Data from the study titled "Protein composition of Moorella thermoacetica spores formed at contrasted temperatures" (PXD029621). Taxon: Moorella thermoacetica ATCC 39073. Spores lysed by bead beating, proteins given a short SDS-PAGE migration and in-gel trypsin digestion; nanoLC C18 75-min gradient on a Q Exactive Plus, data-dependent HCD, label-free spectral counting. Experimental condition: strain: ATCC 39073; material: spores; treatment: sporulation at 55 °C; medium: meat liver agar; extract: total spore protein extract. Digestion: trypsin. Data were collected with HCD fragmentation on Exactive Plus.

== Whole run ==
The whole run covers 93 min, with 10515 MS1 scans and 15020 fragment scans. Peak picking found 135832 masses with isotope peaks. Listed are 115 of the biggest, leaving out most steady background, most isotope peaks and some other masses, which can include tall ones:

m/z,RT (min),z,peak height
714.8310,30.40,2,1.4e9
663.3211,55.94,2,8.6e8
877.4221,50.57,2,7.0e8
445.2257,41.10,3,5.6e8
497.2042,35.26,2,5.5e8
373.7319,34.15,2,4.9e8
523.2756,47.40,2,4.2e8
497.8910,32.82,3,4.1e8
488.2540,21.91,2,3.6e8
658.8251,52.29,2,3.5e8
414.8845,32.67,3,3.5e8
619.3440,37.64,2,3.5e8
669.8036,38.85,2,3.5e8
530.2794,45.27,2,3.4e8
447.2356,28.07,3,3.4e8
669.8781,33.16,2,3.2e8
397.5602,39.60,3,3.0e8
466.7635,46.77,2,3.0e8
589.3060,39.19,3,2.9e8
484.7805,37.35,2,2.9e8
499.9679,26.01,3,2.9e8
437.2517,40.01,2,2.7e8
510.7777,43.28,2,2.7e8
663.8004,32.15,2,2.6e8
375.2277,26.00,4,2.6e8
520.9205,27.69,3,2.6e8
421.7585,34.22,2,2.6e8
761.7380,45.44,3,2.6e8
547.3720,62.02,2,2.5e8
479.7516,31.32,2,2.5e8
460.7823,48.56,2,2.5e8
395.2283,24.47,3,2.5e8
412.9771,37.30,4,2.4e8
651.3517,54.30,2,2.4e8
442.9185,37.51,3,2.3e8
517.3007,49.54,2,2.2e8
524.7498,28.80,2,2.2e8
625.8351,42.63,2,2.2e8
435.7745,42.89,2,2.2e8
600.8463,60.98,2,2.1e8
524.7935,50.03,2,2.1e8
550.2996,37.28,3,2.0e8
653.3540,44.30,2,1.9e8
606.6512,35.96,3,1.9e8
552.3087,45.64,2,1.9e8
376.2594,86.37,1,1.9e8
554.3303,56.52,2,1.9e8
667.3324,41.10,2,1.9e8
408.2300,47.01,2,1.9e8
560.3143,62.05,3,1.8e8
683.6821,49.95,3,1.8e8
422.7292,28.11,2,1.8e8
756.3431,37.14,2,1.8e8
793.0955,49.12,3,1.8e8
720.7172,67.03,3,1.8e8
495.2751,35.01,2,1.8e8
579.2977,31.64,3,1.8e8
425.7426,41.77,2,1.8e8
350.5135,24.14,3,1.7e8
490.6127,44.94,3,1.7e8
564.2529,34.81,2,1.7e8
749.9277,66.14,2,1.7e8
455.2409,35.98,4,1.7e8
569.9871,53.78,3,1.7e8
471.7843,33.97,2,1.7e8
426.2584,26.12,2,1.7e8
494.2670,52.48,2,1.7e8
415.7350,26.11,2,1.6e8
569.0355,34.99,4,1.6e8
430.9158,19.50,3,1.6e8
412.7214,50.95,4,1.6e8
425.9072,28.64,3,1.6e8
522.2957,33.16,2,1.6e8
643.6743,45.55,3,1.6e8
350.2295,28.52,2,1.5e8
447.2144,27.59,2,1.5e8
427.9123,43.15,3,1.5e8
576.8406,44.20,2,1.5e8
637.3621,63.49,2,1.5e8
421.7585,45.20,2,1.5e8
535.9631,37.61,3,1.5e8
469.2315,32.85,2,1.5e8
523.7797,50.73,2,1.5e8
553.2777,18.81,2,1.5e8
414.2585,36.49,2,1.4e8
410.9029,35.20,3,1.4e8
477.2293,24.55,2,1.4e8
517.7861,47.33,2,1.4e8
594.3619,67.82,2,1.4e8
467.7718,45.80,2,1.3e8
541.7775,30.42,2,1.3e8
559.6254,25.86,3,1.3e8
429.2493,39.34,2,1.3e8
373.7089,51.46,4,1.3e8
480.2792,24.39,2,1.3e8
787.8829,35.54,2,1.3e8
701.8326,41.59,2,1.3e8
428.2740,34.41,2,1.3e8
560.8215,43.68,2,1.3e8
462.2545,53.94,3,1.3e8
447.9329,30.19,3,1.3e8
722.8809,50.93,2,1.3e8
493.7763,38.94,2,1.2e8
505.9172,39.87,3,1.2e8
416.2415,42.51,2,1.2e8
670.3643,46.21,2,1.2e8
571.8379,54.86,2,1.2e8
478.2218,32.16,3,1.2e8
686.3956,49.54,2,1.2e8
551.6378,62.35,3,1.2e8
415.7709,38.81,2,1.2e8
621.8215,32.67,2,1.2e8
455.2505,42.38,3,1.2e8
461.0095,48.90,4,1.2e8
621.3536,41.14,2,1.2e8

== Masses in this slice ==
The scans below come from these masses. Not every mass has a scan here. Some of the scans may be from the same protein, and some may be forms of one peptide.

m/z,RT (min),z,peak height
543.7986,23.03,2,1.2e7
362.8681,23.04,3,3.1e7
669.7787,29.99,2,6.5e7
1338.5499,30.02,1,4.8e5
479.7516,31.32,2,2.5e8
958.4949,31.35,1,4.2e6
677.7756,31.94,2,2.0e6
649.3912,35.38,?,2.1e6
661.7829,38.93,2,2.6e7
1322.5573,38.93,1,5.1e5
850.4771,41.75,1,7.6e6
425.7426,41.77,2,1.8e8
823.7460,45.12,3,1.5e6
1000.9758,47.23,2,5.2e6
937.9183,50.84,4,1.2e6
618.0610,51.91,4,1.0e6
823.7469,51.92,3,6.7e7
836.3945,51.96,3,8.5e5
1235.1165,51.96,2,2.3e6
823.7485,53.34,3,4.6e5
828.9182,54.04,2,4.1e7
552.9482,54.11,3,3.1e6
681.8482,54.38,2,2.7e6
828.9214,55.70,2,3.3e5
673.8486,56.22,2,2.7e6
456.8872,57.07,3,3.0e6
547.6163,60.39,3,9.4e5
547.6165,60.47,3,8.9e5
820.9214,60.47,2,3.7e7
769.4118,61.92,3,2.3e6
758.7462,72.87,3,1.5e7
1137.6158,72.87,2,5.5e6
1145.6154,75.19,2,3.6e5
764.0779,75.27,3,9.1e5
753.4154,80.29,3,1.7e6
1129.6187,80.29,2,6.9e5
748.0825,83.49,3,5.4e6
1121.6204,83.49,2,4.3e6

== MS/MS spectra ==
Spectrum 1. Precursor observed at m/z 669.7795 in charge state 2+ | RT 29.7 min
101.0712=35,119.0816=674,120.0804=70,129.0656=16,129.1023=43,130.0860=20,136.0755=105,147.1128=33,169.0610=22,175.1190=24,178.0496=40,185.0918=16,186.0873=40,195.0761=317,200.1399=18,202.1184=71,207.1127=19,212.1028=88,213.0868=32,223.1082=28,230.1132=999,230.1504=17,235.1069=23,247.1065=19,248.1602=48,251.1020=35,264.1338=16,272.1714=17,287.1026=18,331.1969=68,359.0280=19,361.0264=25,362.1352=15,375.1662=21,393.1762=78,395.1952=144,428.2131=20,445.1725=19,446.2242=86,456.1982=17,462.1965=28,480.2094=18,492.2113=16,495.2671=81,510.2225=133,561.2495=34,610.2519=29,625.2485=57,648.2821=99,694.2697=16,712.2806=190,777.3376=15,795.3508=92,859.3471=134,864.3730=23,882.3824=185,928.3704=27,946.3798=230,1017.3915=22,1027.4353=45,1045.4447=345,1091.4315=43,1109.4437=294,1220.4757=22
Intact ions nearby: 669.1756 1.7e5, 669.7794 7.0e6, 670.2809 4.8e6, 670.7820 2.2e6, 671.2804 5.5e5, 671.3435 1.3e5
Fragment annotation:
y(1) +K 147.1128
y(2) +T 248.1602
y(3) +M[Oxidation] 395.1952
y(4) +D 510.2225
y(5) +D 625.2485
y(6) +S 712.2806
y(7) +F 859.3471
y(8) +S 946.3798
y(9) +Y 1109.4437
b(2) +TQ 230.1132
b(3) +Y 393.1762
b(4) +S 480.2094
y(1)-H2O 129.1023
y(1)-NH3 130.0860
y(2)-H2O 230.1504
y(3)-CH4SO 331.1969
y(4)-CH4SO 446.2242
y(4)-H2O 492.2113
y(5)-CH4SO 561.2495
y(6)-CH4SO 648.2821
y(6)-H2O 694.2697
y(7)-CH4SO 795.3508
y(8)-CH4SO 882.3824
y(8)-H2O 928.3704
y(9)-CH4SO 1045.4447
y(9)-H2O 1091.4315
y(10)-NH3 1220.4757
b(2)-H2O 212.1028
b(2)-NH3 213.0868
b(3)-H2O 375.1662
b(4)-H2O 462.1965
b(5)-NH3 610.2519
a(2) 202.1184
SF-CO internal 207.1127
YS-CO internal 223.1082
SF internal 235.1069
YS internal 251.1020
imm(Q) 101.0712
imm(F) 120.0804
imm(Y) 136.0755
Likeliest peptide: TQYSFSDDM[Oxidation]TK - 0.99

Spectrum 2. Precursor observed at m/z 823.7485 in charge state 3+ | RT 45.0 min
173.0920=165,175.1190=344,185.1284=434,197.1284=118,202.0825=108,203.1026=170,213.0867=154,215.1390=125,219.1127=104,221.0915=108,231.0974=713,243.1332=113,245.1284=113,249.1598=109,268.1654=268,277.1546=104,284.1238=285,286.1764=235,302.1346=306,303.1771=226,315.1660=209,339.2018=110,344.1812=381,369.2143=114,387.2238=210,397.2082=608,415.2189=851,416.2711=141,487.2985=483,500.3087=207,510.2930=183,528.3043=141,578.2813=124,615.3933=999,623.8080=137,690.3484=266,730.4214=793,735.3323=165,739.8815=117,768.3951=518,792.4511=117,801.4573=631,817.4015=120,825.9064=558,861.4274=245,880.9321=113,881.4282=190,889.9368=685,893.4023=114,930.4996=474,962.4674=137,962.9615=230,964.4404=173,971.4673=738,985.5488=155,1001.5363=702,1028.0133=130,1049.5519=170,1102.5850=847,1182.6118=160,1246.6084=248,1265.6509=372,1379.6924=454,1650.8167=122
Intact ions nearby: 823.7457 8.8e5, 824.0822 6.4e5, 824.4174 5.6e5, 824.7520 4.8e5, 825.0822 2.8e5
Fragment annotation:
y(1) +R 175.1190
y(2) +Q 303.1771
y(4) +AI 487.2985
y(5) +K 615.3933
y(6) +D 730.4214
y(7) +A 801.4573
y(8) +E 930.4996
y(9) +A 1001.5363
y(10) +T 1102.5850
y(11) +Y 1265.6509
y(12) +N 1379.6924
y(12)++ 690.3484
y(13)++ +V 739.8815
y(14)++ +G 768.3951
y(15) +D 1650.8167
y(15)++ 825.9064
y(16)++ +A 861.4274
y(17)++ +G 889.9368
y(18)++ +Y 971.4673
y(19)++ +I 1028.0133
b(2) +IA 185.1284
b(3) +T 286.1764
b(4) +E 415.2189
b(5) +I 528.3043
y(15)-NH3++ 817.4015
y(17)-H2O++ 880.9321
y(17)-NH3++ 881.4282
y(18)-H2O++ 962.4674
y(18)-NH3++ 962.9615
b(3)-H2O 268.1654
b(4)-H2O 397.2082
b(5)-H2O 510.2930
a(4) 387.2238
a(5) 500.3087
AT internal 173.0920
TE-CO internal 203.1026
TE-H2O internal 213.0867
EI-CO internal 215.1390
YG internal 221.0915
TE internal 231.0974
EI internal 243.1332
IY-CO internal 249.1598
IY internal 277.1546
ATE-H2O internal 284.1238
ATE internal 302.1346
ADK internal 315.1660
TEI internal 344.1812
Likeliest peptide: IATEIYGADGVNYTAEADKAIQR - 0.99

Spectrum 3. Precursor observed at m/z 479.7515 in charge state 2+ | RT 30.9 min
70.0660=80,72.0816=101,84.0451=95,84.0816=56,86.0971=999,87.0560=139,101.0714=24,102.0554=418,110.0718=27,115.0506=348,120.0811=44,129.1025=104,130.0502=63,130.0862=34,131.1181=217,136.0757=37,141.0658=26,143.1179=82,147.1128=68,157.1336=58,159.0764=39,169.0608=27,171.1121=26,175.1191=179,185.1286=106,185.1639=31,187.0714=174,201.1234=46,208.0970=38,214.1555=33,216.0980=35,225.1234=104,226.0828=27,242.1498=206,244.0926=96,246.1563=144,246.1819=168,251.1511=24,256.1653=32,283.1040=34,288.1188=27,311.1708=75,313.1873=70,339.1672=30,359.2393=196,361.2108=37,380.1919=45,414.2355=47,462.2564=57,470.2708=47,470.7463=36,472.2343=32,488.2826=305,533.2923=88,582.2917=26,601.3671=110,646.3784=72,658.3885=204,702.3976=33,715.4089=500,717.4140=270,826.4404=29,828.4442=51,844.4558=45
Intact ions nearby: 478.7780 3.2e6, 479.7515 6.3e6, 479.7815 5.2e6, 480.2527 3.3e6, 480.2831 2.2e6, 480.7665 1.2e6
Fragment annotation:
y(1) +R 175.1191
y(2) +A 246.1563
y(3) +L 359.2393
y(4) +E 488.2826
y(5) +L 601.3671
y(6) +G 658.3885
y(7) +G 715.4089
y(8) +E 844.4558
b(2) +GG 115.0506
b(3) +E 244.0926
y(4)-H2O 470.2708
y(8)-H2O 826.4404
b(3)-H2O 226.0828
b(4)-H2O 283.1040
a(2) 87.0560
a(3) 216.0980
parent-H2O++ 470.7463
GL-CO internal 143.1179
LA-CO internal 157.1336
GE-CO internal 159.0764
GE-H2O internal 169.0608
GL internal 171.1121
LA internal 185.1286
GE internal 187.0714
imm(E-H2O) 84.0451
imm(L/I) 86.0971
imm(E) 102.0554
Likeliest peptide: GGEGGLELAR - 0.99

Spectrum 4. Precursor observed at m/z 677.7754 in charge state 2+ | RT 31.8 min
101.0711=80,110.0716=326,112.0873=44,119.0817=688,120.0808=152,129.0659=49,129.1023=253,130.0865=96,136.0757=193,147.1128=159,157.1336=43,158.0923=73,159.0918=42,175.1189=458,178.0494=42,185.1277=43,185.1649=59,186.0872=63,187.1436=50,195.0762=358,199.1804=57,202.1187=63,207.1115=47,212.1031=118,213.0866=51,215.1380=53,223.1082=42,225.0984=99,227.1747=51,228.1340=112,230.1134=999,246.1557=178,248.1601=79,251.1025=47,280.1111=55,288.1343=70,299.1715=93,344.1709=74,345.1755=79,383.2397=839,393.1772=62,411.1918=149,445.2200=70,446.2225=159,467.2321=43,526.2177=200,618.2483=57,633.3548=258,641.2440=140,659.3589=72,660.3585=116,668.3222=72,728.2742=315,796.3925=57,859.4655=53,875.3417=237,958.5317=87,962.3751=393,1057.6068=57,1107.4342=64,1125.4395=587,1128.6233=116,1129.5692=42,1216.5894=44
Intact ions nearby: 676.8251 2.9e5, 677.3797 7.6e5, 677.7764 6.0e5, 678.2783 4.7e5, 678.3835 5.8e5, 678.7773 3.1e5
Compared with scan 1, the neutral mass is about 15.99 Da heavier. Shared peaks include that scan's b(2), b(3), y(1) and y(2). Moved by the same mass: scan 1's y(3) to 411.1918, y(4) to 526.2177, y(5) to 641.2440, y(6) to 728.2742, y(7) to 875.3417.
Fragment annotation:
y(1) +K 147.1128
y(2) +T 248.1601
y(3) +M[Dioxidation] 411.1918
y(4) +D 526.2177
y(5) +D 641.2440
y(6) +S 728.2742
y(7) +F 875.3417
y(8) +S 962.3751
y(9) +Y 1125.4395
b(2) +TQ 230.1134
b(3) +Y 393.1772
y(1)-H2O 129.1023
y(1)-NH3 130.0865
y(9)-H2O 1107.4342
y(10)-H2O++ 618.2483
b(2)-H2O 212.1031
b(2)-NH3 213.0866
a(2) 202.1187
YS-CO internal 223.1082
YS internal 251.1025
imm(Q) 101.0711
imm(F) 120.0808
imm(Y) 136.0757
Likeliest peptide: TQYSFSDDM[Dioxidation]TK - 0.90

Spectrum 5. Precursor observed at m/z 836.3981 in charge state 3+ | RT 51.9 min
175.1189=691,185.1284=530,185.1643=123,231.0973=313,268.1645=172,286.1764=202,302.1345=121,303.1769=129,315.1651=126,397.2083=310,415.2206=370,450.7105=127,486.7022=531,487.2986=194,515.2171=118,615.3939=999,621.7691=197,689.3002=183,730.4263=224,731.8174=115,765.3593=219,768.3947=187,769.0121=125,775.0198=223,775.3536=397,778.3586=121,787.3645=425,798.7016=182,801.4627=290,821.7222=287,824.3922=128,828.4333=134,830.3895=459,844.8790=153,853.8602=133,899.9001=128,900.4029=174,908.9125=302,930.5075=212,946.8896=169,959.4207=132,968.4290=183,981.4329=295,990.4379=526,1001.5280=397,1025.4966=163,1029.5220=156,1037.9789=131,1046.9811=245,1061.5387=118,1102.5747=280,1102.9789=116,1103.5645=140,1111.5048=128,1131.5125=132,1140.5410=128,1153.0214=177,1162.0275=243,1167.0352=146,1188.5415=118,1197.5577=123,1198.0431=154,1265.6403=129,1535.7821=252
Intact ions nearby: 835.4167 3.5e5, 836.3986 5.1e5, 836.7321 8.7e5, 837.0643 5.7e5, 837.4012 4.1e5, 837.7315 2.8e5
Against scan 2, the neutral mass is about 37.95 Da heavier. Recurring here: scan 2's y(5), y(6), y(7), y(8), y(9), y(10), y(11) and y(14)++. Moved by the same mass, divided by the ion's charge: scan 2's y(15)++ to 844.8790, y(17)++ to 908.9125, y(18)++ to 990.4379, y(19)++ to 1046.9811.
Fragment annotation:
y(1) +R 175.1189
y(2) +Q 303.1769
y(4) +AI 487.2986
y(5) +K 615.3939
y(6) +D 730.4263
y(7) +A 801.4627
y(8) +E 930.5075
y(9) +A 1001.5280
y(10) +T 1102.5747
y(11) +Y 1265.6403
y(14) +GVN 1535.7821
y(14)++ 768.3947
y(15)++ +D[Cation:K] 844.8790
y(17)++ +GA 908.9125
y(18)++ +Y 990.4379
y(19)++ +I 1046.9811
y(20)++ +E 1111.5048
y(21)++ +T 1162.0275
y(21)+++ 775.0198
y(22)++ +A 1197.5577
y(22)+++ 798.7016
b(2) +IA 185.1284
b(3) +T 286.1764
b(4) +E 415.2206
b(22)++ 1167.0352
y(17)-H2O++ 899.9001
y(17)-NH3++ 900.4029
y(18)-H2O++ 981.4329
y(19)-H2O++ 1037.9789
y(20)-NH3++ 1102.9789
y(21)-H2O++ 1153.0214
y(22)-H2O++ 1188.5415
b(3)-H2O 268.1645
b(4)-H2O 397.2083
parent-H2O+++ 830.3895
TE internal 231.0973
ATE internal 302.1345
ADK internal 315.1651
y(21)+++ isotope 775.3536
Likeliest peptide: IATEIYGADGVNYTAEADKAIQR + a potassium ion in place of a proton (+37.956 Da) (site open) - 0.90

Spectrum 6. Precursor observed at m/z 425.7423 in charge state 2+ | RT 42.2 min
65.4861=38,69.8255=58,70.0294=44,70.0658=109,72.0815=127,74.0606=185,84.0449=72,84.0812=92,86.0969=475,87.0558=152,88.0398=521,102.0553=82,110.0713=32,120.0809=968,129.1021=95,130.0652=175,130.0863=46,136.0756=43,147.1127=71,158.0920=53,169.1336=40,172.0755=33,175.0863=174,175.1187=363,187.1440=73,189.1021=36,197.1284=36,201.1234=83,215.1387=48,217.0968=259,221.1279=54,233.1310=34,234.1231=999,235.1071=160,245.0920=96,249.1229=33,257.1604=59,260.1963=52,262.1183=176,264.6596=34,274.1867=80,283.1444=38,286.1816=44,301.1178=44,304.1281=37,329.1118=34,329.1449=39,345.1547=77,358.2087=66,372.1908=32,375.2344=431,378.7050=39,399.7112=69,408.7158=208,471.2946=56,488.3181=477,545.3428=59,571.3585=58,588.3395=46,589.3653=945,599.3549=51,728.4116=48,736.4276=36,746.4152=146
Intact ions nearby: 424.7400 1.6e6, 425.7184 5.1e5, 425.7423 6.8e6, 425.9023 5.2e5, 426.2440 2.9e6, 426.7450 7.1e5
Fragment annotation:
y(1) +R 175.1187
y(2) +V 274.1867
y(3) +T 375.2344
y(4) +I 488.3181
y(5) +T 589.3653
y(6) +F 736.4276
b(2) +NF 262.1183
y(1)-NH3 158.0920
y(2)-NH3 257.1604
y(3)-NH3 358.2087
y(4)-NH3 471.2946
y(5)-H2O 571.3585
y(5)-H2O++ 286.1816
b(2)-NH3 245.0920
b(3)-H2O 345.1547
a(1) 87.0558
a(2) 234.1231
TI-CO internal 187.1440
TI-H2O internal 197.1284
TV internal 201.1234
TI internal 215.1387
FT-CO internal 221.1279
FT internal 249.1229
imm(V) 72.0815
imm(T) 74.0606
imm(L/I) 86.0969
imm(F) 120.0809
Likeliest peptide: NFTITVR - 0.99

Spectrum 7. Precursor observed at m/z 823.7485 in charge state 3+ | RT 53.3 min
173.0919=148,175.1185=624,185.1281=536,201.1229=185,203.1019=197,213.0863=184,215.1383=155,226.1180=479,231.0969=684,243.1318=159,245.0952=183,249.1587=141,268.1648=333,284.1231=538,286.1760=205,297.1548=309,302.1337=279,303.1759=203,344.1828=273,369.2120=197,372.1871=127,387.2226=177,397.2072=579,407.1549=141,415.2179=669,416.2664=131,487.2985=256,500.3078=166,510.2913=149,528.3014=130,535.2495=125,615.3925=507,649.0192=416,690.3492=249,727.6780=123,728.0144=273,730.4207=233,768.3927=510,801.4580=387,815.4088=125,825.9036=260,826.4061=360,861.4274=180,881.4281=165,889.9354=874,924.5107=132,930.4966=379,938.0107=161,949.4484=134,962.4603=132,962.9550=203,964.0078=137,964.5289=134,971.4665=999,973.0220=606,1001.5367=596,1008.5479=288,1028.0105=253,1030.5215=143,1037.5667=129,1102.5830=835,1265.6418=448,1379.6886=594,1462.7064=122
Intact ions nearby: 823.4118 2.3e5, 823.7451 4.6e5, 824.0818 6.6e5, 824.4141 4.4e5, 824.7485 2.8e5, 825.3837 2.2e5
Same precursor as scan 2, but 8 min later. The peaks in common include scan 2's y(12), y(12)++, y(14)++, y(15)++, y(16)++, y(17)++, y(18)++ and y(19)++.
Fragment annotation:
y(1) +R 175.1185
y(2) +Q 303.1759
y(4) +AI 487.2985
y(5) +K 615.3925
y(6) +D 730.4207
y(7) +A 801.4580
y(8) +E 930.4966
y(9) +A 1001.5367
y(10) +T 1102.5830
y(11) +Y 1265.6418
y(12) +N 1379.6886
y(12)++ 690.3492
y(14)++ +GV 768.3927
y(15)++ +D 825.9036
y(16)++ +A 861.4274
y(17)++ +G 889.9354
y(18)++ +Y 971.4665
y(19)++ +I 1028.0105
b(2) +IA 185.1281
b(3) +T 286.1760
b(4) +E 415.2179
b(5) +I 528.3014
y(17)-NH3++ 881.4281
y(18)-H2O++ 962.4603
y(18)-NH3++ 962.9550
b(3)-H2O 268.1648
b(4)-H2O 397.2072
b(5)-H2O 510.2913
a(4) 387.2226
a(5) 500.3078
AT internal 173.0919
TE-CO internal 203.1019
TE-H2O internal 213.0863
EI-CO internal 215.1383
TE internal 231.0969
EI internal 243.1318
ATE-H2O internal 284.1231
ATE internal 302.1337
TEI internal 344.1828
YGAD internal 407.1549
y(15)++ isotope 826.4061
Likeliest peptide: IATEIYGADGVNYTAEADKAIQR - 0.99

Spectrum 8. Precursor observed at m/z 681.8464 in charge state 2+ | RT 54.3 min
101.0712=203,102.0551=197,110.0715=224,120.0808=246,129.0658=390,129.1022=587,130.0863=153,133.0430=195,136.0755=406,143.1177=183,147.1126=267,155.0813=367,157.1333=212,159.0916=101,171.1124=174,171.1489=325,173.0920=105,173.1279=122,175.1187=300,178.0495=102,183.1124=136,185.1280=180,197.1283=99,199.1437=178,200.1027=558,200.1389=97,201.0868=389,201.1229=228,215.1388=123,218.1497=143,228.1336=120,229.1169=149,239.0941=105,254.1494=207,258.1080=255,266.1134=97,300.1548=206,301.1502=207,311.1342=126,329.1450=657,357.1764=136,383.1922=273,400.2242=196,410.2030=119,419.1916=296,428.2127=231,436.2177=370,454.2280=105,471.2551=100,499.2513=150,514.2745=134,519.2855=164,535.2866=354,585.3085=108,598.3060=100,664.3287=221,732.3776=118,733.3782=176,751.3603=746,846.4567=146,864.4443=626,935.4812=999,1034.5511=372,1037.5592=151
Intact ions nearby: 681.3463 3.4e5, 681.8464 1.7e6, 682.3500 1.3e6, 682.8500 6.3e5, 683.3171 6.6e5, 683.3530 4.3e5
Fragment annotation:
y(1) +K 147.1126
y(2) +A 218.1497
y(3) +W[Dioxidation] 436.2177
y(4) +V 535.2866
y(5) +E 664.3287
y(6) +S 751.3603
y(7) +L 864.4443
y(8) +A 935.4812
y(9) +V 1034.5511
b(2) +AG 129.0658
b(3) +A 200.1027
b(4) +E 329.1450
b(5) +V 428.2127
b(6) +A 499.2513
y(1)-H2O 129.1022
y(1)-NH3 130.0863
y(2)-H2O 200.1389
y(2)-NH3 201.1229
y(3)-NH3 419.1916
b(4)-H2O 311.1342
b(5)-H2O 410.2030
a(2) 101.0712
a(4) 301.1502
a(6) 471.2551
VA-CO internal 143.1177
AL-CO internal 157.1333
VA internal 171.1124
AE-CO internal 173.0920
AL internal 185.1280
AE internal 201.0868
EV internal 229.1169
GAE internal 258.1080
AEV internal 300.1548
GAEV internal 357.1764
imm(E) 102.0551
imm(W) 159.0916
Likeliest peptide: AGAEVALSEVW[Dioxidation]AK - 0.90

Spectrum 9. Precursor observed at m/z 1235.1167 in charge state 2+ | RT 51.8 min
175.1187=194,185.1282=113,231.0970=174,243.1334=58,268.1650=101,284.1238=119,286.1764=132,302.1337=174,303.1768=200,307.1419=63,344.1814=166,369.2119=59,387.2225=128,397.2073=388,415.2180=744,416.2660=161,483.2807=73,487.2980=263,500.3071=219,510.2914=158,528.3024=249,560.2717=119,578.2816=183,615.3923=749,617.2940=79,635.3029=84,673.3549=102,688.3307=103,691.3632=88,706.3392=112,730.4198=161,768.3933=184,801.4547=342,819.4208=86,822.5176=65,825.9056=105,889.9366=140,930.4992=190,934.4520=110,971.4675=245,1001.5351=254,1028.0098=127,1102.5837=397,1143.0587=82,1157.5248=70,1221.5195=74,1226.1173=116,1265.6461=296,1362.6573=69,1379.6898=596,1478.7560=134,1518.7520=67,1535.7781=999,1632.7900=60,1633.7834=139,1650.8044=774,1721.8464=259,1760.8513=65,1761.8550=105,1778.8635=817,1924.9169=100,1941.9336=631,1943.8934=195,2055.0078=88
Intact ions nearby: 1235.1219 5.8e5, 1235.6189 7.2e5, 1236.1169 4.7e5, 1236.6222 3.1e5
Same neutral mass as scan 2, in a different charge state, but 7 min later. Recurring here: scan 2's y(11), y(12), y(14)++, y(15), y(15)++, y(17)++, y(18)++ and y(19)++.
Fragment annotation:
y(1) +R 175.1187
y(2) +Q 303.1768
y(4) +AI 487.2980
y(5) +K 615.3923
y(6) +D 730.4198
y(7) +A 801.4547
y(8) +E 930.4992
y(9) +A 1001.5351
y(10) +T 1102.5837
y(11) +Y 1265.6461
y(12) +N 1379.6898
y(13) +V 1478.7560
y(14) +G 1535.7781
y(14)++ 768.3933
y(15) +D 1650.8044
y(15)++ 825.9056
y(16) +A 1721.8464
y(17) +G 1778.8635
y(17)++ 889.9366
y(18) +Y 1941.9336
y(18)++ 971.4675
y(19) +I 2055.0078
y(19)++ 1028.0098
y(21)++ +TE 1143.0587
b(2) +IA 185.1282
b(3) +T 286.1764
b(4) +E 415.2180
b(5) +I 528.3024
b(6) +Y 691.3632
b(8) +GA 819.4208
b(9) +D 934.4520
y(12)-NH3 1362.6573
y(14)-NH3 1518.7520
y(15)-H2O 1632.7900
y(15)-NH3 1633.7834
y(17)-H2O 1760.8513
y(18)-NH3 1924.9169
b(3)-H2O 268.1650
b(4)-H2O 397.2073
b(5)-H2O 510.2914
b(6)-H2O 673.3549
a(4) 387.2225
a(5) 500.3071
parent-H2O++ 1226.1173
TE internal 231.0970
EI internal 243.1334
ATE-H2O internal 284.1238
ATE internal 302.1337
TEI internal 344.1814
y(17)-H2O isotope 1761.8550
Likeliest peptide: IATEIYGADGVNYTAEADKAIQR - 0.99

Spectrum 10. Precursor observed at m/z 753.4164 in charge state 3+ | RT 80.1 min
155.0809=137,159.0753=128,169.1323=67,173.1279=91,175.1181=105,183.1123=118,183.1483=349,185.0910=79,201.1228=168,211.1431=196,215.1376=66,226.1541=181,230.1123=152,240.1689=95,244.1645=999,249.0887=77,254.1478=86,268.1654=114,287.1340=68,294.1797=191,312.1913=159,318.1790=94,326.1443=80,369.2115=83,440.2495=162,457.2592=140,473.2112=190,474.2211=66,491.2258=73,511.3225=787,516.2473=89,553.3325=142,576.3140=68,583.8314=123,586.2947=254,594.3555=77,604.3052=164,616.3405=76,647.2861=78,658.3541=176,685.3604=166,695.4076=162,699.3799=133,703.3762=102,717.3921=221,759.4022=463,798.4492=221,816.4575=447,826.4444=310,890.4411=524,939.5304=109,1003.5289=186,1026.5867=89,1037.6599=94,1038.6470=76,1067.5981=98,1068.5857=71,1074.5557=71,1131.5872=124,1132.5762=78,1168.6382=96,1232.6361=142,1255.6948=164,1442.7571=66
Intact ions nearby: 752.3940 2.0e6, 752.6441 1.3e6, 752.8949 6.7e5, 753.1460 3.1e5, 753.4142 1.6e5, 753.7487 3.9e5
Fragment annotation:
y(2) +PK 244.1645
y(5) +PGL 511.3225
y(6) +M[Oxidation] 658.3541
y(7) +T 759.4022
y(8) +M 890.4411
y(9) +I 1003.5289
y(10) +A 1074.5557
y(11) +G 1131.5872
y(12) +T 1232.6361
y(14) +PI 1442.7571
b(2) +LS 201.1228
b(7) 604.3052
b(8) +I 717.3921
b(9) +V 816.4575
b(11) +PI 1026.5867
b(14) +TGA 1255.6948
y(2)-H2O 226.1541
y(6)-CH4SO 594.3555
y(7)-CH4SO 695.4076
y(8)-CH4SO 826.4444
y(9)-CH4SO 939.5304
y(12)-CH4SO 1168.6382
b(2)-H2O 183.1123
b(3)-H2O 254.1478
b(7)-H2O 586.2947
b(8)-H2O 699.3799
b(9)-H2O 798.4492
a(2) 173.1279
a(7) 576.3140
PG internal 155.0809
SA internal 159.0753
PI-CO internal 183.1483
PI internal 211.1431
IT internal 215.1376
TGA internal 230.1123
TM[Oxidation] internal 249.0887
PGL internal 268.1654
SAGA internal 287.1340
PIT-H2O internal 294.1797
PIT internal 312.1913
GFI internal 318.1790
PITG internal 369.2115
PITGA internal 440.2495
PITGAI internal 553.3325
Likeliest peptide: LSAGAGFIVPITGAIMTM[Oxidation]PGLPK - 0.99

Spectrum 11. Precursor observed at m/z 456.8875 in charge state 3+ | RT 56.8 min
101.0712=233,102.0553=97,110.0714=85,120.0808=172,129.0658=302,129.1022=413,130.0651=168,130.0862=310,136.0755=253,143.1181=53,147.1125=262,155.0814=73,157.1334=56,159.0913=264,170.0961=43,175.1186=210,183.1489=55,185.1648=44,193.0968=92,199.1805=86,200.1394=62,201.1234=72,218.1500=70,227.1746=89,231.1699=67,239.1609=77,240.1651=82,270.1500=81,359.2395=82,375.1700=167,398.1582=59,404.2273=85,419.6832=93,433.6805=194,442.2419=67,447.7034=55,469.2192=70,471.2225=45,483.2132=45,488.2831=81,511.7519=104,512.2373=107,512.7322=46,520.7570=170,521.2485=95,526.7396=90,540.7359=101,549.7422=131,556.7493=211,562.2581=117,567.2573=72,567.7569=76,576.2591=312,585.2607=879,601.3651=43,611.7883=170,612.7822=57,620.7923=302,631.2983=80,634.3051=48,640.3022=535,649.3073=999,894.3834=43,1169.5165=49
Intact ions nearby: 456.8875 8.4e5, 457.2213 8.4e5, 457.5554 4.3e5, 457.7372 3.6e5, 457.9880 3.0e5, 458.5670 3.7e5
Against scan 8, the neutral mass is about 5.96 Da heavier. Shared peaks include that scan's b(2), y(1) and y(2).
Fragment annotation:
y(1) +K 147.1125
y(2) +A 218.1500
y(3) +W 404.2273
y(8)++ 471.2225
y(9)++ +V 520.7570
y(11)++ +AE 620.7923
y(12)++ +G 649.3073
b(2) +AG 129.0658
y(1)-H2O 129.1022
y(1)-NH3 130.0862
y(2)-H2O 200.1394
y(2)-NH3 201.1234
y(9)-H2O++ 511.7519
y(11)-H2O++ 611.7883
y(12)-H2O++ 640.3022
a(2) 101.0712
imm(E) 102.0553
imm(W) 159.0913
Likeliest peptide: AGAEVALSEVWAK, carrying a calcium ion in place of two protons (+37.947 Da) at an undetermined site - 0.90

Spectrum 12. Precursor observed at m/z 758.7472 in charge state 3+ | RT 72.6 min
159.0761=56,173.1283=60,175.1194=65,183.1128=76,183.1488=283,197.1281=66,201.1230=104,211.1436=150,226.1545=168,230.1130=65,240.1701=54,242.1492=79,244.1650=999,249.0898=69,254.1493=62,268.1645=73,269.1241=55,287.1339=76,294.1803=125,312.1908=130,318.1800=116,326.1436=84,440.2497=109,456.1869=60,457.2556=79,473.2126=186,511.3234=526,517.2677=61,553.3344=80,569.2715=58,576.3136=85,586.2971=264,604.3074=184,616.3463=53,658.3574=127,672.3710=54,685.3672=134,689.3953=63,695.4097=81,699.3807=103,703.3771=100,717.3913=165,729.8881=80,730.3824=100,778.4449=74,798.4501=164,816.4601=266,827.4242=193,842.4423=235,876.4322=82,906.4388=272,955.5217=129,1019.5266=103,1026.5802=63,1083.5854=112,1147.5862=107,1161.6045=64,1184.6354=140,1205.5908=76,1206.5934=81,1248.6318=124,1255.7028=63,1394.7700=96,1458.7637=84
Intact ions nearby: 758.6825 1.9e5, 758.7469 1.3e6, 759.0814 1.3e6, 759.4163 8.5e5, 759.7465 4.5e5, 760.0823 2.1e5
Relative to scan 10, the neutral mass is about 15.99 Da heavier. Recurring here: that scan's b(2), b(7), b(8), b(9), b(14), y(2), y(5) and y(6). Moved by the same mass: that scan's y(8) to 906.4388, y(9) to 1019.5266, y(11) to 1147.5862, y(12) to 1248.6318, y(14) to 1458.7637.
Fragment annotation:
y(2) +PK 244.1650
y(5) +PGL 511.3234
y(6) +M[Oxidation] 658.3574
y(8) +M[Oxidation]T 906.4388
y(9) +I 1019.5266
y(11) +GA 1147.5862
y(12) +T 1248.6318
y(14) +PI 1458.7637
y(14)++ 729.8881
b(2) +LS 201.1230
b(7) 604.3074
b(8) +I 717.3913
b(9) +V 816.4601
b(14) 1255.7028
y(2)-H2O 226.1545
y(7)-CH4SO 695.4097
y(8)-CH4SO 842.4423
y(9)-CH4SO 955.5217
y(11)-CH4SO 1083.5854
y(12)-CH4SO 1184.6354
y(14)-CH4SO 1394.7700
b(2)-H2O 183.1128
b(3)-H2O 254.1493
b(7)-H2O 586.2971
b(8)-H2O 699.3807
b(9)-H2O 798.4501
a(2) 173.1283
a(7) 576.3136
a(8) 689.3953
SA internal 159.0761
PI-CO internal 183.1488
VP internal 197.1281
PI internal 211.1436
TGA internal 230.1130
GAI internal 242.1492
M[Oxidation]T internal 249.0898
PGL internal 268.1645
SAGA internal 287.1339
PIT-H2O internal 294.1803
PIT internal 312.1908
GFI internal 318.1800
PITGA internal 440.2497
PITGAI internal 553.3344
Likeliest peptide: LSAGAGFIVPITGAIM[Oxidation]TM[Oxidation]PGLPK - 0.99

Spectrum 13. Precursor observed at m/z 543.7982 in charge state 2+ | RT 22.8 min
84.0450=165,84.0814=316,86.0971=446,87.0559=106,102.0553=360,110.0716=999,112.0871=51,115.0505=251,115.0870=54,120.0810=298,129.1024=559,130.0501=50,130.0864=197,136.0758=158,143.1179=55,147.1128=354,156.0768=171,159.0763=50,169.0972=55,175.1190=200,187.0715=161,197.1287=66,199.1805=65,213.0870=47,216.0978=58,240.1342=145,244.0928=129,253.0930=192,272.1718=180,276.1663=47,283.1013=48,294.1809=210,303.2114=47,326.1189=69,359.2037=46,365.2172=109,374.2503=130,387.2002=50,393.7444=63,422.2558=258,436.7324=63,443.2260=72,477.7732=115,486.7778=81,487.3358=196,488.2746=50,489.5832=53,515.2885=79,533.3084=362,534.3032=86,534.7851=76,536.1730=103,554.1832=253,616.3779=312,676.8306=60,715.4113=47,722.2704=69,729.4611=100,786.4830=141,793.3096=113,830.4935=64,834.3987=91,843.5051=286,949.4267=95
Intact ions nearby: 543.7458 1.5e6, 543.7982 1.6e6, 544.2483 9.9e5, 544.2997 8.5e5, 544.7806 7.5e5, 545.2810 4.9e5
Compared with scan 3, the neutral mass is about 128.09 Da heavier. Shared peaks include that scan's b(2) and b(3). Shifted by that mass: scan 3's y(1) to 303.2114 (y(2) here), y(2) to 374.2503 (y(3) here), y(3) to 487.3358 (y(4) here), y(4) to 616.3779 (y(5) here), y(5) to 729.4611 (y(6) here).
Fragment annotation:
y(1) +K 147.1128
y(2) +R 303.2114
y(3) +A 374.2503
y(4) +L 487.3358
y(5) +E 616.3779
y(6) +L 729.4611
y(7) +G 786.4830
y(7)++ 393.7444
y(8) +G 843.5051
y(8)++ 422.2558
y(9)++ +E 486.7778
y(10)++ +G 515.2885
b(2) +GG 115.0505
b(3) +E 244.0928
y(1)-H2O 129.1024
y(1)-NH3 130.0864
y(9)-H2O++ 477.7732
b(4)-H2O 283.1013
a(2) 87.0559
a(3) 216.0978
imm(E-H2O) 84.0450
imm(K-NH3) 84.0814
imm(L/I) 86.0971
imm(E) 102.0553
imm(R-NH3) 112.0871
Likeliest peptide: GGEGGLELARK - 0.99
Likely also present: HDADDPAAFK (2+), giving b(2) 253.0930, y(2) 294.1809, y(3) 365.2172, y(5) 533.3084, b(5) 554.1832, b(7) 722.2704, b(8) 793.3096, y(8) 834.3987, y(9) 949.4267

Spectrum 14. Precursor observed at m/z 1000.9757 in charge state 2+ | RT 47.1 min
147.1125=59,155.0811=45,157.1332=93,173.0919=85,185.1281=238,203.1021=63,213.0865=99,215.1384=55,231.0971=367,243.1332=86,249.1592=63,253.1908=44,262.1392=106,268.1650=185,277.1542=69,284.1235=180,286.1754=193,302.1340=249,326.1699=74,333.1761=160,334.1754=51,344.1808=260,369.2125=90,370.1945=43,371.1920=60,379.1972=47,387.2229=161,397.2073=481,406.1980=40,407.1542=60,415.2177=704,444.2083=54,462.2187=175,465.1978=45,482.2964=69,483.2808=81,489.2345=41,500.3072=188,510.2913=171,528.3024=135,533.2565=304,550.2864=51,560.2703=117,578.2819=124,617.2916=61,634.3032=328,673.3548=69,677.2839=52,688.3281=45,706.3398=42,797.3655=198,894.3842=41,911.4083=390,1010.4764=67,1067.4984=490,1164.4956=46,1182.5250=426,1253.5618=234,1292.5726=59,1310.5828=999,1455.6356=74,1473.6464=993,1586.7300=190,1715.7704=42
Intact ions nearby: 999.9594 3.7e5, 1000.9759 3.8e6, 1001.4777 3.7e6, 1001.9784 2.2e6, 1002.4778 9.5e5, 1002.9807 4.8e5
Compared with scan 9, this peptide measures about 468.28 Da lighter. Recurring here: scan 9's b(2), b(3), b(4) and b(5). Moved by the same mass: scan 9's y(5) to 147.1125 (y(1) here), y(6) to 262.1392 (y(2) here), y(7) to 333.1761 (y(3) here), y(8) to 462.2187 (y(4) here), y(9) to 533.2565 (y(5) here).
Fragment annotation:
y(1) +K 147.1125
y(2) +D 262.1392
y(3) +A 333.1761
y(4) +E 462.2187
y(5) +A 533.2565
y(6) +T 634.3032
y(7) +Y 797.3655
y(8) +N 911.4083
y(9) +V 1010.4764
y(10) +G 1067.4984
y(11) +D 1182.5250
y(12) +A 1253.5618
y(13) +G 1310.5828
y(14) +Y 1473.6464
y(15) +I 1586.7300
y(16) +E 1715.7704
b(2) +IA 185.1281
b(3) +T 286.1754
b(4) +E 415.2177
b(5) +I 528.3024
y(4)-H2O 444.2083
y(8)-NH3 894.3842
y(13)-H2O 1292.5726
y(14)-H2O 1455.6356
b(3)-H2O 268.1650
b(4)-H2O 397.2073
b(5)-H2O 510.2913
b(6)-H2O 673.3548
a(2) 157.1332
a(4) 387.2229
a(5) 500.3072
AT-H2O internal 155.0811
AT internal 173.0919
TE-CO internal 203.1021
TE-H2O internal 213.0865
EI-CO internal 215.1384
TE internal 231.0971
EI internal 243.1332
IY-CO internal 249.1592
IY internal 277.1542
ATE-H2O internal 284.1235
ATE internal 302.1340
TEI-H2O internal 326.1699
IYG internal 334.1754
TEI internal 344.1808
EIY internal 406.1980
YGAD internal 407.1542
YTAE internal 465.1978
Likeliest peptide: IATEIYGADGVNYTAEADK - 0.99

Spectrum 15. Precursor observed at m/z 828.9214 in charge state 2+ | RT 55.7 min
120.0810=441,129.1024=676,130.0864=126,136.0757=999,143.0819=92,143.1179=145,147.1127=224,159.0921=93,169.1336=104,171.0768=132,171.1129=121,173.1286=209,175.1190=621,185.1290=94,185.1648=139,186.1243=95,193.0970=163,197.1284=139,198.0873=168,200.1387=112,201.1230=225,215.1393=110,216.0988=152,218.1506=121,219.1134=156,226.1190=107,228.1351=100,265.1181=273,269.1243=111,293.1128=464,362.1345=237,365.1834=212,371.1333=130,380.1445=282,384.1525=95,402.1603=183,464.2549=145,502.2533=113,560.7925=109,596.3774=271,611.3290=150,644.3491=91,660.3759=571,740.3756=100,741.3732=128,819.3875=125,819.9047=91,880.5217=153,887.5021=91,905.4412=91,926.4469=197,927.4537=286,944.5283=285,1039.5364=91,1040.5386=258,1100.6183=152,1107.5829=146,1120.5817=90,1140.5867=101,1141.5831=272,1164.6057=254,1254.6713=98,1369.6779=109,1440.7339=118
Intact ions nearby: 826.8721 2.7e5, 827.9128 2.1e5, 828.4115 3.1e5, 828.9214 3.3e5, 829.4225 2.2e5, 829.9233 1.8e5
Fragment annotation:
y(1) +K 147.1127
y(2) +A 218.1506
y(3) +M[Oxidation] 365.1834
y(4) +V 464.2549
y(6) +PV 660.3759
y(8) +NL 887.5021
y(9) +G 944.5283
y(10) +Y 1107.5829
y(11) +G 1164.6057
b(2) +YE 293.1128
b(3) +S 380.1445
y(1)-H2O 129.1024
y(1)-NH3 130.0864
y(2)-H2O 200.1387
y(2)-NH3 201.1230
y(6)-CH4SO 596.3774
y(9)-CH4SO 880.5217
b(3)-H2O 362.1345
a(2) 265.1181
parent-H2O++ 819.9047
imm(Y) 136.0757
Likeliest peptide: YESLGYGNLPVVM[Oxidation]AK - 0.99

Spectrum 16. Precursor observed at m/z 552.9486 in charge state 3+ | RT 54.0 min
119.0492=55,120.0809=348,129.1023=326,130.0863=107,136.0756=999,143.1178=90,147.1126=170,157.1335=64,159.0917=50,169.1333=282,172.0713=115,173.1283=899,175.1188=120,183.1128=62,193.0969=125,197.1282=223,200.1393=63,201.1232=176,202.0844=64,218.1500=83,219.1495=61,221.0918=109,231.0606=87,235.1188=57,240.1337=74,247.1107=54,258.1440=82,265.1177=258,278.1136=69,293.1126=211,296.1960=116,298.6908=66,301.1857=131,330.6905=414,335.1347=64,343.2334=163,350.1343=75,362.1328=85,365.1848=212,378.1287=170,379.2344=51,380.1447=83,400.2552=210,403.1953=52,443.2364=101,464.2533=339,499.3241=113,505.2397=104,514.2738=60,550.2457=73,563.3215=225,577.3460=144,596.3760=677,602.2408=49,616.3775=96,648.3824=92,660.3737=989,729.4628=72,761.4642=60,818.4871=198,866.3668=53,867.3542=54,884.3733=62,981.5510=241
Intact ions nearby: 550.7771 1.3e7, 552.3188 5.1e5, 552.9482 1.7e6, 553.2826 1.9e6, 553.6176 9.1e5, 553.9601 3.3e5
Same neutral mass as scan 15, in a different charge state, but 2 min earlier. Shared peaks include scan 15's b(2), b(3), y(1), y(2), y(3), y(4) and y(6).
Fragment annotation:
y(1) +K 147.1126
y(2) +A 218.1500
y(3) +M[Oxidation] 365.1848
y(4) +V 464.2533
y(5) +V 563.3215
y(6) +P 660.3737
y(6)++ 330.6905
b(2) +YE 293.1126
b(3) +S 380.1447
b(5) +LG 550.2457
b(8) +YGN 884.3733
y(1)-H2O 129.1023
y(1)-NH3 130.0863
y(2)-H2O 200.1393
y(2)-NH3 201.1232
y(3)-CH4SO 301.1857
y(4)-CH4SO 400.2552
y(5)-CH4SO 499.3241
y(6)-CH4SO 596.3760
y(6)-CH4SO++ 298.6908
b(3)-H2O 362.1328
b(8)-H2O 866.3668
b(8)-NH3 867.3542
a(2) 265.1177
PV-CO internal 169.1333
GN internal 172.0713
GY-CO internal 193.0969
PV internal 197.1282
GY internal 221.0918
SLG-H2O internal 240.1337
VM[Oxidation] internal 247.1107
SLG internal 258.1440
GYG internal 278.1136
PVV internal 296.1960
YGN internal 335.1347
imm(Y) 136.0756
Likeliest peptide: YESLGYGNLPVVM[Oxidation]AK - 0.99

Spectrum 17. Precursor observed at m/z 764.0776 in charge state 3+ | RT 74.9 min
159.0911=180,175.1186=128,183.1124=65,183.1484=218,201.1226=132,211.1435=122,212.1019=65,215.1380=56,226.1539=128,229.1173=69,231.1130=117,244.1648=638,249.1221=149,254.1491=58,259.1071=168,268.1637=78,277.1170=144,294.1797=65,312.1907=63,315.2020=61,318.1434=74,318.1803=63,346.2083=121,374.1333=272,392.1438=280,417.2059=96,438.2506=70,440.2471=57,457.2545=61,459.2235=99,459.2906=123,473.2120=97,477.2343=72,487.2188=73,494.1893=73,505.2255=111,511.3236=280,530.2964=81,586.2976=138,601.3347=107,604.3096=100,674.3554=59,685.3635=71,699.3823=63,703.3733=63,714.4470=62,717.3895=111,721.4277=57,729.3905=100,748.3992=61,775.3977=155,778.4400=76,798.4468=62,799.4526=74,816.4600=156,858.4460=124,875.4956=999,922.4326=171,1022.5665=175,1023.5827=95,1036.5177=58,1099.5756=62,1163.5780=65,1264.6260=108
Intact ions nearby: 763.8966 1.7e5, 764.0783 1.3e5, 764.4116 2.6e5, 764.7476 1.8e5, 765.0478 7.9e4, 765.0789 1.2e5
Relative to scan 12, this peptide measures about 15.99 Da heavier. The peaks in common include that scan's b(2), b(7), b(8), b(9), y(2) and y(5). Moved by the same mass: scan 12's y(6) to 674.3554, y(8) to 922.4326, y(11) to 1163.5780, y(12) to 1264.6260.
Fragment annotation:
y(2) +PK 244.1648
y(5) +PGL 511.3236
y(6) +M[Dioxidation] 674.3554
y(7) +T 775.3977
y(8) +M[Oxidation] 922.4326
y(11) +GAI 1163.5780
y(12) +T 1264.6260
b(2) +LS 201.1226
b(7) 604.3096
b(8) +I 717.3895
b(9) +V 816.4600
y(2)-H2O 226.1539
y(11)-CH4SO 1099.5756
b(2)-H2O 183.1124
b(3)-H2O 254.1491
b(7)-H2O 586.2976
b(8)-H2O 699.3823
b(9)-H2O 798.4468
PGL internal 268.1637
PIT-H2O internal 294.1797
PIT internal 312.1907
GFI internal 318.1803
PITGA internal 440.2471
Likeliest peptide: LSAGAGFIVPITGAIM[Oxidation]TM[Dioxidation]PGLPK - 0.90

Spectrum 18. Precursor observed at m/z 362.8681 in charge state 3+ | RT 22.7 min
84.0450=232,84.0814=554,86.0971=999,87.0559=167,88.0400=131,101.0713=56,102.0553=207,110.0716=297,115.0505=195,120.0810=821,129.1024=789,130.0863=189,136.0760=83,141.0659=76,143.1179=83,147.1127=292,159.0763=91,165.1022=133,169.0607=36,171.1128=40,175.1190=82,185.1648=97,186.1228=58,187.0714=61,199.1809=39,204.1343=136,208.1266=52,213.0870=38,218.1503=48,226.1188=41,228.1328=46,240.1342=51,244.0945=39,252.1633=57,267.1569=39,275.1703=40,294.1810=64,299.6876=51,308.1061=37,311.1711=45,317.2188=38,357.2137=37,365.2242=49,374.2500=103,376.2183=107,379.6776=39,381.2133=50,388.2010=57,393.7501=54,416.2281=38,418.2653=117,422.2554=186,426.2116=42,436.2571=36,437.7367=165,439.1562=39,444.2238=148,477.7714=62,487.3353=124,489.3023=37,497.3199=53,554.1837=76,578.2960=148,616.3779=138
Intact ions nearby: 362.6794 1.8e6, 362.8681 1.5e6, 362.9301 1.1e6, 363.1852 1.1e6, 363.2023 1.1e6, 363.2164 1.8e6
Same neutral mass as scan 13, at another charge and at about the same time. Shared peaks include that scan's b(2), b(3), y(1), y(3), y(4), y(5), y(7)++ and y(8)++.
Fragment annotation:
y(1) +K 147.1127
y(3) +AR 374.2500
y(4) +L 487.3353
y(5) +E 616.3779
y(7)++ +GL 393.7501
y(8)++ +G 422.2554
b(2) +GG 115.0505
b(3) +E 244.0945
y(1)-H2O 129.1024
y(1)-NH3 130.0863
y(5)-H2O++ 299.6876
y(9)-H2O++ 477.7714
a(2) 87.0559
GGL internal 228.1328
imm(E-H2O) 84.0450
imm(K-NH3) 84.0814
imm(L/I) 86.0971
imm(E) 102.0553
Likeliest peptide: GGEGGLELARK - 0.99

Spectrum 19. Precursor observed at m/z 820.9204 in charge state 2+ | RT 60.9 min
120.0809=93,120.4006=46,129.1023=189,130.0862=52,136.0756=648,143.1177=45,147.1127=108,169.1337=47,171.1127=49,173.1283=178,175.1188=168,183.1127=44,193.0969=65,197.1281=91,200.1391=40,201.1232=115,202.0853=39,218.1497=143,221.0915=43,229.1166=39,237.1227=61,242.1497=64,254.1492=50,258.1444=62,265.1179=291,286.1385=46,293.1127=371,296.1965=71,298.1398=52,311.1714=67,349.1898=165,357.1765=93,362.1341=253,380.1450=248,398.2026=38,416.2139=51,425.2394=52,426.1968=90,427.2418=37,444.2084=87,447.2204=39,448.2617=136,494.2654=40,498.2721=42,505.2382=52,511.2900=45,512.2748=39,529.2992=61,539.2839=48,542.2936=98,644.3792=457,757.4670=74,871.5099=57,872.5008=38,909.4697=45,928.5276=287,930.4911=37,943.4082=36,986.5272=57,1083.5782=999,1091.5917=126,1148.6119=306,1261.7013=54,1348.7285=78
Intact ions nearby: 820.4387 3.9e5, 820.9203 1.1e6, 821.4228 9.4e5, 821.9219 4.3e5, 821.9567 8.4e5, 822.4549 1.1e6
Against scan 16, the neutral mass is about 16.00 Da lighter. Shared peaks include scan 16's b(2), b(3), y(1) and y(2). Shifted by that mass: that scan's y(3) to 349.1898, y(4) to 448.2617, y(6) to 644.3792.
Fragment annotation:
y(1) +K 147.1127
y(2) +A 218.1497
y(3) +M 349.1898
y(4) +V 448.2617
y(6) +PV 644.3792
y(7) +L 757.4670
y(8) +N 871.5099
y(9) +G 928.5276
y(10) +Y 1091.5917
y(11) +G 1148.6119
y(12) +L 1261.7013
y(13) +S 1348.7285
b(2) +YE 293.1127
b(3) +S 380.1450
y(1)-H2O 129.1023
y(1)-NH3 130.0862
y(2)-H2O 200.1391
y(2)-NH3 201.1232
b(3)-H2O 362.1341
a(2) 265.1179
LG-CO internal 143.1177
PV-CO internal 169.1337
LG internal 171.1127
GY-CO internal 193.0969
PV internal 197.1281
GY internal 221.0915
SLG internal 258.1444
PVV internal 296.1965
PVVMA internal 498.2721
imm(Y) 136.0756
Likeliest peptide: YESLGYGNLPVVMAK - 0.99

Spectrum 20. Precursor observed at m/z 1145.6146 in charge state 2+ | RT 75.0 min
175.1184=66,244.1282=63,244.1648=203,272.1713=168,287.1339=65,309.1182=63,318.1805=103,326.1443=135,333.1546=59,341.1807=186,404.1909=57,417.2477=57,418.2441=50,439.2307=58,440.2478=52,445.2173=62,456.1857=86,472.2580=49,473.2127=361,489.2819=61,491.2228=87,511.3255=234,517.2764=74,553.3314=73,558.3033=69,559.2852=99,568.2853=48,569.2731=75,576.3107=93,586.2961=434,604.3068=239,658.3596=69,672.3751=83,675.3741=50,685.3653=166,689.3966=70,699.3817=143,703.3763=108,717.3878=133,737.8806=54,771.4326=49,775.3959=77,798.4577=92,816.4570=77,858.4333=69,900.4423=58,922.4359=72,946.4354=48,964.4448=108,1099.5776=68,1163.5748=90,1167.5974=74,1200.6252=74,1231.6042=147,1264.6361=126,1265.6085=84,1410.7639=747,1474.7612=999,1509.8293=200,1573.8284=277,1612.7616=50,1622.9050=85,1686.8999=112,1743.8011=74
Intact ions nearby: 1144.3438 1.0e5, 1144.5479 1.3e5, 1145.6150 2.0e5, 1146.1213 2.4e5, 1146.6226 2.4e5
Fragment annotation:
y(2) +PK 244.1648
y(5) +PGL 511.3255
y(7) +TM[Dioxidation] 775.3959
y(8) +M[Oxidation] 922.4359
y(11) +GAI 1163.5748
y(12) +T 1264.6361
y(14) +PI 1474.7612
y(14)++ 737.8806
y(15) +V 1573.8284
y(16) +I 1686.8999
b(7) 604.3068
b(8) +I 717.3878
b(9) +V 816.4570
y(8)-CH4SO 858.4333
y(11)-CH4SO 1099.5776
y(12)-CH4SO 1200.6252
y(14)-CH4SO 1410.7639
y(15)-CH4SO 1509.8293
y(16)-CH4SO 1622.9050
b(6)-H2O 439.2307
b(7)-H2O 586.2961
b(8)-H2O 699.3817
b(9)-H2O 798.4577
a(7) 576.3107
a(8) 689.3966
SAGA internal 287.1339
GFI internal 318.1805
GAGF internal 333.1546
GFIV internal 417.2477
PITGA internal 440.2478
PITGAI internal 553.3314
Likeliest peptide: LSAGAGFIVPITGAIM[Oxidation]TM[Dioxidation]PGLPK - 0.40

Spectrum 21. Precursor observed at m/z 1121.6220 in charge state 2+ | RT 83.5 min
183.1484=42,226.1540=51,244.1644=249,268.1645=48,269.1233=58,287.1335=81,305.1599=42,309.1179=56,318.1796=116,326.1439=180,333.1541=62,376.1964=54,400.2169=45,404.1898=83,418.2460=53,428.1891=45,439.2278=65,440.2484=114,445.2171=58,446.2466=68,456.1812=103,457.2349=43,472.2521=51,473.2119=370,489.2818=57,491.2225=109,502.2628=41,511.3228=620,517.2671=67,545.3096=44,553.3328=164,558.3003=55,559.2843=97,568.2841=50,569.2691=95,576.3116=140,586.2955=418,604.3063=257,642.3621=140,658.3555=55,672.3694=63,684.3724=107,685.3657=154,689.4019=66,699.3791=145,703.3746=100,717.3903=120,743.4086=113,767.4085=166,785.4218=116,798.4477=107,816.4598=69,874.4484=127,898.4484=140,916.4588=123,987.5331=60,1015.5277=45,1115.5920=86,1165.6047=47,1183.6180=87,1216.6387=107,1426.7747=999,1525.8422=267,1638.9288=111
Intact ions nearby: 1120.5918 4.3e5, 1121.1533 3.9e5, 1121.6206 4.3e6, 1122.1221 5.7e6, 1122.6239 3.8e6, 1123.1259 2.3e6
Against scan 10, this peptide measures about 16.00 Da lighter. The peaks in common include that scan's b(7), b(8), b(9), y(2) and y(5). Moved by the same mass: scan 10's y(6) to 642.3621, y(7) to 743.4086, y(8) to 874.4484, y(9) to 987.5331, y(11) to 1115.5920.
Fragment annotation:
y(2) +PK 244.1644
y(5) +PGL 511.3228
y(6) +M 642.3621
y(7) +T 743.4086
y(8) +M 874.4484
y(9) +I 987.5331
y(11) +GA 1115.5920
y(11)++ 558.3003
y(12) +T 1216.6387
y(14) +PI 1426.7747
y(15) +V 1525.8422
y(16) +I 1638.9288
b(5) 400.2169
b(6) +G 457.2349
b(7) +F 604.3063
b(8) +I 717.3903
b(9) +V 816.4598
y(2)-H2O 226.1540
b(6)-H2O 439.2278
b(7)-H2O 586.2955
b(8)-H2O 699.3791
b(9)-H2O 798.4477
a(7) 576.3116
PGL internal 268.1645
SAGA internal 287.1335
GFI internal 318.1796
GAGF internal 333.1541
PITGA internal 440.2484
PITGAI internal 553.3328
Likeliest peptide: LSAGAGFIVPITGAIMTMPGLPK - 0.99

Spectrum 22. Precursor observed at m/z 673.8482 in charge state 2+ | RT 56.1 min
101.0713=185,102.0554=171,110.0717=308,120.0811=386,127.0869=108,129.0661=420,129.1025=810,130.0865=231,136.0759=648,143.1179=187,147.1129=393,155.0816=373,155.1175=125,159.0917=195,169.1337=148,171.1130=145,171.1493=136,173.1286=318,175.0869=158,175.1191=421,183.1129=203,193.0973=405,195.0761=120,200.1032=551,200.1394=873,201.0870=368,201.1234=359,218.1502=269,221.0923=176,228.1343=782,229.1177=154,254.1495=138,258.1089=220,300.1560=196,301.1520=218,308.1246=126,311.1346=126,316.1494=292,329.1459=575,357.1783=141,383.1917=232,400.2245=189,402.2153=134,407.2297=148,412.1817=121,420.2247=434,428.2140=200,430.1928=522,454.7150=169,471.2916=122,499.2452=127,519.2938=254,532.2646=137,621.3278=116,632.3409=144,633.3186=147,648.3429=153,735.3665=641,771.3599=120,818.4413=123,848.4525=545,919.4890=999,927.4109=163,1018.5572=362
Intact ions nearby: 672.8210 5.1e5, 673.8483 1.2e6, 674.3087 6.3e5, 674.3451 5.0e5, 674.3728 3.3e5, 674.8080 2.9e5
Compared with scan 8, the neutral mass is about 16.00 Da lighter. The peaks in common include scan 8's b(2), b(3), b(4), b(5), y(1) and y(2). Shifted by that mass: that scan's y(3) to 420.2247, y(4) to 519.2938, y(6) to 735.3665, y(7) to 848.4525, y(8) to 919.4890.
Fragment annotation:
y(1) +K 147.1129
y(2) +A 218.1502
y(3) +W[Oxidation] 420.2247
y(4) +V 519.2938
y(6) +SE 735.3665
y(7) +L 848.4525
y(8) +A 919.4890
y(9) +V 1018.5572
b(2) +AG 129.0661
b(3) +A 200.1032
b(4) +E 329.1459
b(5) +V 428.2140
y(1)-H2O 129.1025
y(1)-NH3 130.0865
y(2)-H2O 200.1394
y(2)-NH3 201.1234
y(3)-H2O 402.2153
b(4)-H2O 311.1346
a(2) 101.0713
a(4) 301.1520
GAE internal 258.1089
AEV internal 300.1560
SEV internal 316.1494
GAEV internal 357.1783
imm(E) 102.0554
imm(W) 159.0917
Likeliest peptide: AGAEVALSEVW[Oxidation]AK - 0.90

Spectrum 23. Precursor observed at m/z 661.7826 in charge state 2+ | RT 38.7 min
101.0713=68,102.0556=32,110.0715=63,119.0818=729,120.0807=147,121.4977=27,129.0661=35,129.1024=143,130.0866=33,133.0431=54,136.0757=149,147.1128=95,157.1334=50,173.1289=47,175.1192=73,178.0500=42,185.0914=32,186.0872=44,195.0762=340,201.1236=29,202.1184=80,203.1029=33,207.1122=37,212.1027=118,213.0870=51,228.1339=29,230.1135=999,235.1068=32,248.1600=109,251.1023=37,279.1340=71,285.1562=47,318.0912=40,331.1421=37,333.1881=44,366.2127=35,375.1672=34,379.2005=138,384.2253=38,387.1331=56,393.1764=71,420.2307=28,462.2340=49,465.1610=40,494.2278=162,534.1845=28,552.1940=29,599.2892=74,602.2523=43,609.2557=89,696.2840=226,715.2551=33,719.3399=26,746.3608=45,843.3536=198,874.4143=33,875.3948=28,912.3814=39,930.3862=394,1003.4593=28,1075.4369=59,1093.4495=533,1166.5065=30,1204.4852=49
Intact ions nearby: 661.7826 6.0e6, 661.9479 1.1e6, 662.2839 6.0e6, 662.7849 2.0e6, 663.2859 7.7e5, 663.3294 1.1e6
Against scan 1, this peptide measures about 15.99 Da lighter. Recurring here: scan 1's b(2), b(3), y(1) and y(2). Shifted by that mass: that scan's y(3) to 379.2005, y(4) to 494.2278, y(5) to 609.2557, y(6) to 696.2840, y(7) to 843.3536.
Fragment annotation:
y(1) +K 147.1128
y(2) +T 248.1600
y(3) +M 379.2005
y(4) +D 494.2278
y(5) +D 609.2557
y(6) +S 696.2840
y(7) +F 843.3536
y(8) +S 930.3862
y(9) +Y 1093.4495
b(2) +TQ 230.1135
b(3) +Y 393.1764
y(1)-H2O 129.1024
y(1)-NH3 130.0866
y(8)-H2O 912.3814
y(9)-H2O 1075.4369
y(10)-NH3 1204.4852
y(10)-H2O++ 602.2523
b(2)-H2O 212.1027
b(2)-NH3 213.0870
b(3)-H2O 375.1672
a(2) 202.1184
SF-CO internal 207.1122
SF internal 235.1068
YS internal 251.1023
SDD internal 318.0912
FSDD internal 465.1610
imm(Q) 101.0713
imm(F) 120.0807
imm(Y) 136.0757
Likeliest peptide: TQYSFSDDMTK - 0.99

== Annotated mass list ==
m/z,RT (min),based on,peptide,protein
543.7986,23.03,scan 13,GGEGGLELARK,fhs
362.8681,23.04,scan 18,GGEGGLELARK,fhs
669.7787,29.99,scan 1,TQYSFSDDM[Oxidation]TK,fhs
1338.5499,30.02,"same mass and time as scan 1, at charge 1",TQYSFSDDM[Oxidation]TK,fhs
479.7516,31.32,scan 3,GGEGGLELAR,fhs
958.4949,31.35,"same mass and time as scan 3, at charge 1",GGEGGLELAR,fhs
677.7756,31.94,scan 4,TQYSFSDDM[Dioxidation]TK,fhs
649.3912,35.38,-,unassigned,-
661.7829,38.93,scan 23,TQYSFSDDMTK,fhs
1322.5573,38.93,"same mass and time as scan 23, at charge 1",TQYSFSDDMTK,fhs
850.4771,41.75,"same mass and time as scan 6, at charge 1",NFTITVR,fhs
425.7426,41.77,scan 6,NFTITVR,fhs
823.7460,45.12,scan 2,IATEIYGADGVNYTAEADKAIQR,fhs
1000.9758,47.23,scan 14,IATEIYGADGVNYTAEADK,fhs
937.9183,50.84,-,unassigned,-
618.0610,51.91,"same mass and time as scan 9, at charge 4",IATEIYGADGVNYTAEADKAIQR,fhs
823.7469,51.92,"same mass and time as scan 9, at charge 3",IATEIYGADGVNYTAEADKAIQR,fhs
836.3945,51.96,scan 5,"IATEIYGADGVNYTAEADKAIQR and a potassium ion in place of a proton (+37.956 Da), position not fixed by the fragments",fhs
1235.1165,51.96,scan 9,IATEIYGADGVNYTAEADKAIQR,fhs
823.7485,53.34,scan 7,IATEIYGADGVNYTAEADKAIQR,fhs
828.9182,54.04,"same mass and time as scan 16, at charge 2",YESLGYGNLPVVM[Oxidation]AK,fhs
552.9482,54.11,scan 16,YESLGYGNLPVVM[Oxidation]AK,fhs
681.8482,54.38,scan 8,AGAEVALSEVW[Dioxidation]AK,fhs
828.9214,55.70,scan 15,YESLGYGNLPVVM[Oxidation]AK,fhs
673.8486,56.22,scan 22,AGAEVALSEVW[Oxidation]AK,fhs
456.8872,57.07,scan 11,"AGAEVALSEVWAK, carrying a calcium ion in place of two protons (+37.947 Da) at an undetermined site",fhs
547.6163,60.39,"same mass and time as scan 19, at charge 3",YESLGYGNLPVVMAK,fhs
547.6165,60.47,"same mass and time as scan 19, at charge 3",YESLGYGNLPVVMAK,fhs
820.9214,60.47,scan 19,YESLGYGNLPVVMAK,fhs
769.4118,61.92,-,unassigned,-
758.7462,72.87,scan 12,LSAGAGFIVPITGAIM[Oxidation]TM[Oxidation]PGLPK,fhs
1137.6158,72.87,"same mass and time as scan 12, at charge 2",LSAGAGFIVPITGAIM[Oxidation]TM[Oxidation]PGLPK,fhs
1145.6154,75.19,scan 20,LSAGAGFIVPITGAIM[Oxidation]TM[Dioxidation]PGLPK (only a guess),"fhs, if the peptide is right"
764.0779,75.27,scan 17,LSAGAGFIVPITGAIM[Oxidation]TM[Dioxidation]PGLPK,fhs
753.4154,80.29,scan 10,LSAGAGFIVPITGAIMTM[Oxidation]PGLPK,fhs
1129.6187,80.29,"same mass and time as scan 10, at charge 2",LSAGAGFIVPITGAIMTM[Oxidation]PGLPK,fhs
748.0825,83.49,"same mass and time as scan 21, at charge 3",LSAGAGFIVPITGAIMTMPGLPK,fhs
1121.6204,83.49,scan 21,LSAGAGFIVPITGAIMTMPGLPK,fhs

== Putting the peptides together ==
- Scans 1, 2, 3, 4, 5, 6, 7, 8, 9, 10, 11, 12, 13, 14, 15, 16, 17, 18, 19, 21, 22 and 23: 9 peptides of Formate--tetrahydrofolate ligase (fhs, Q2RM91). These scans cover residues 402-425, 454-502, 508-514 and 518-540 of its 559 residues. Scan 20 may belong here too.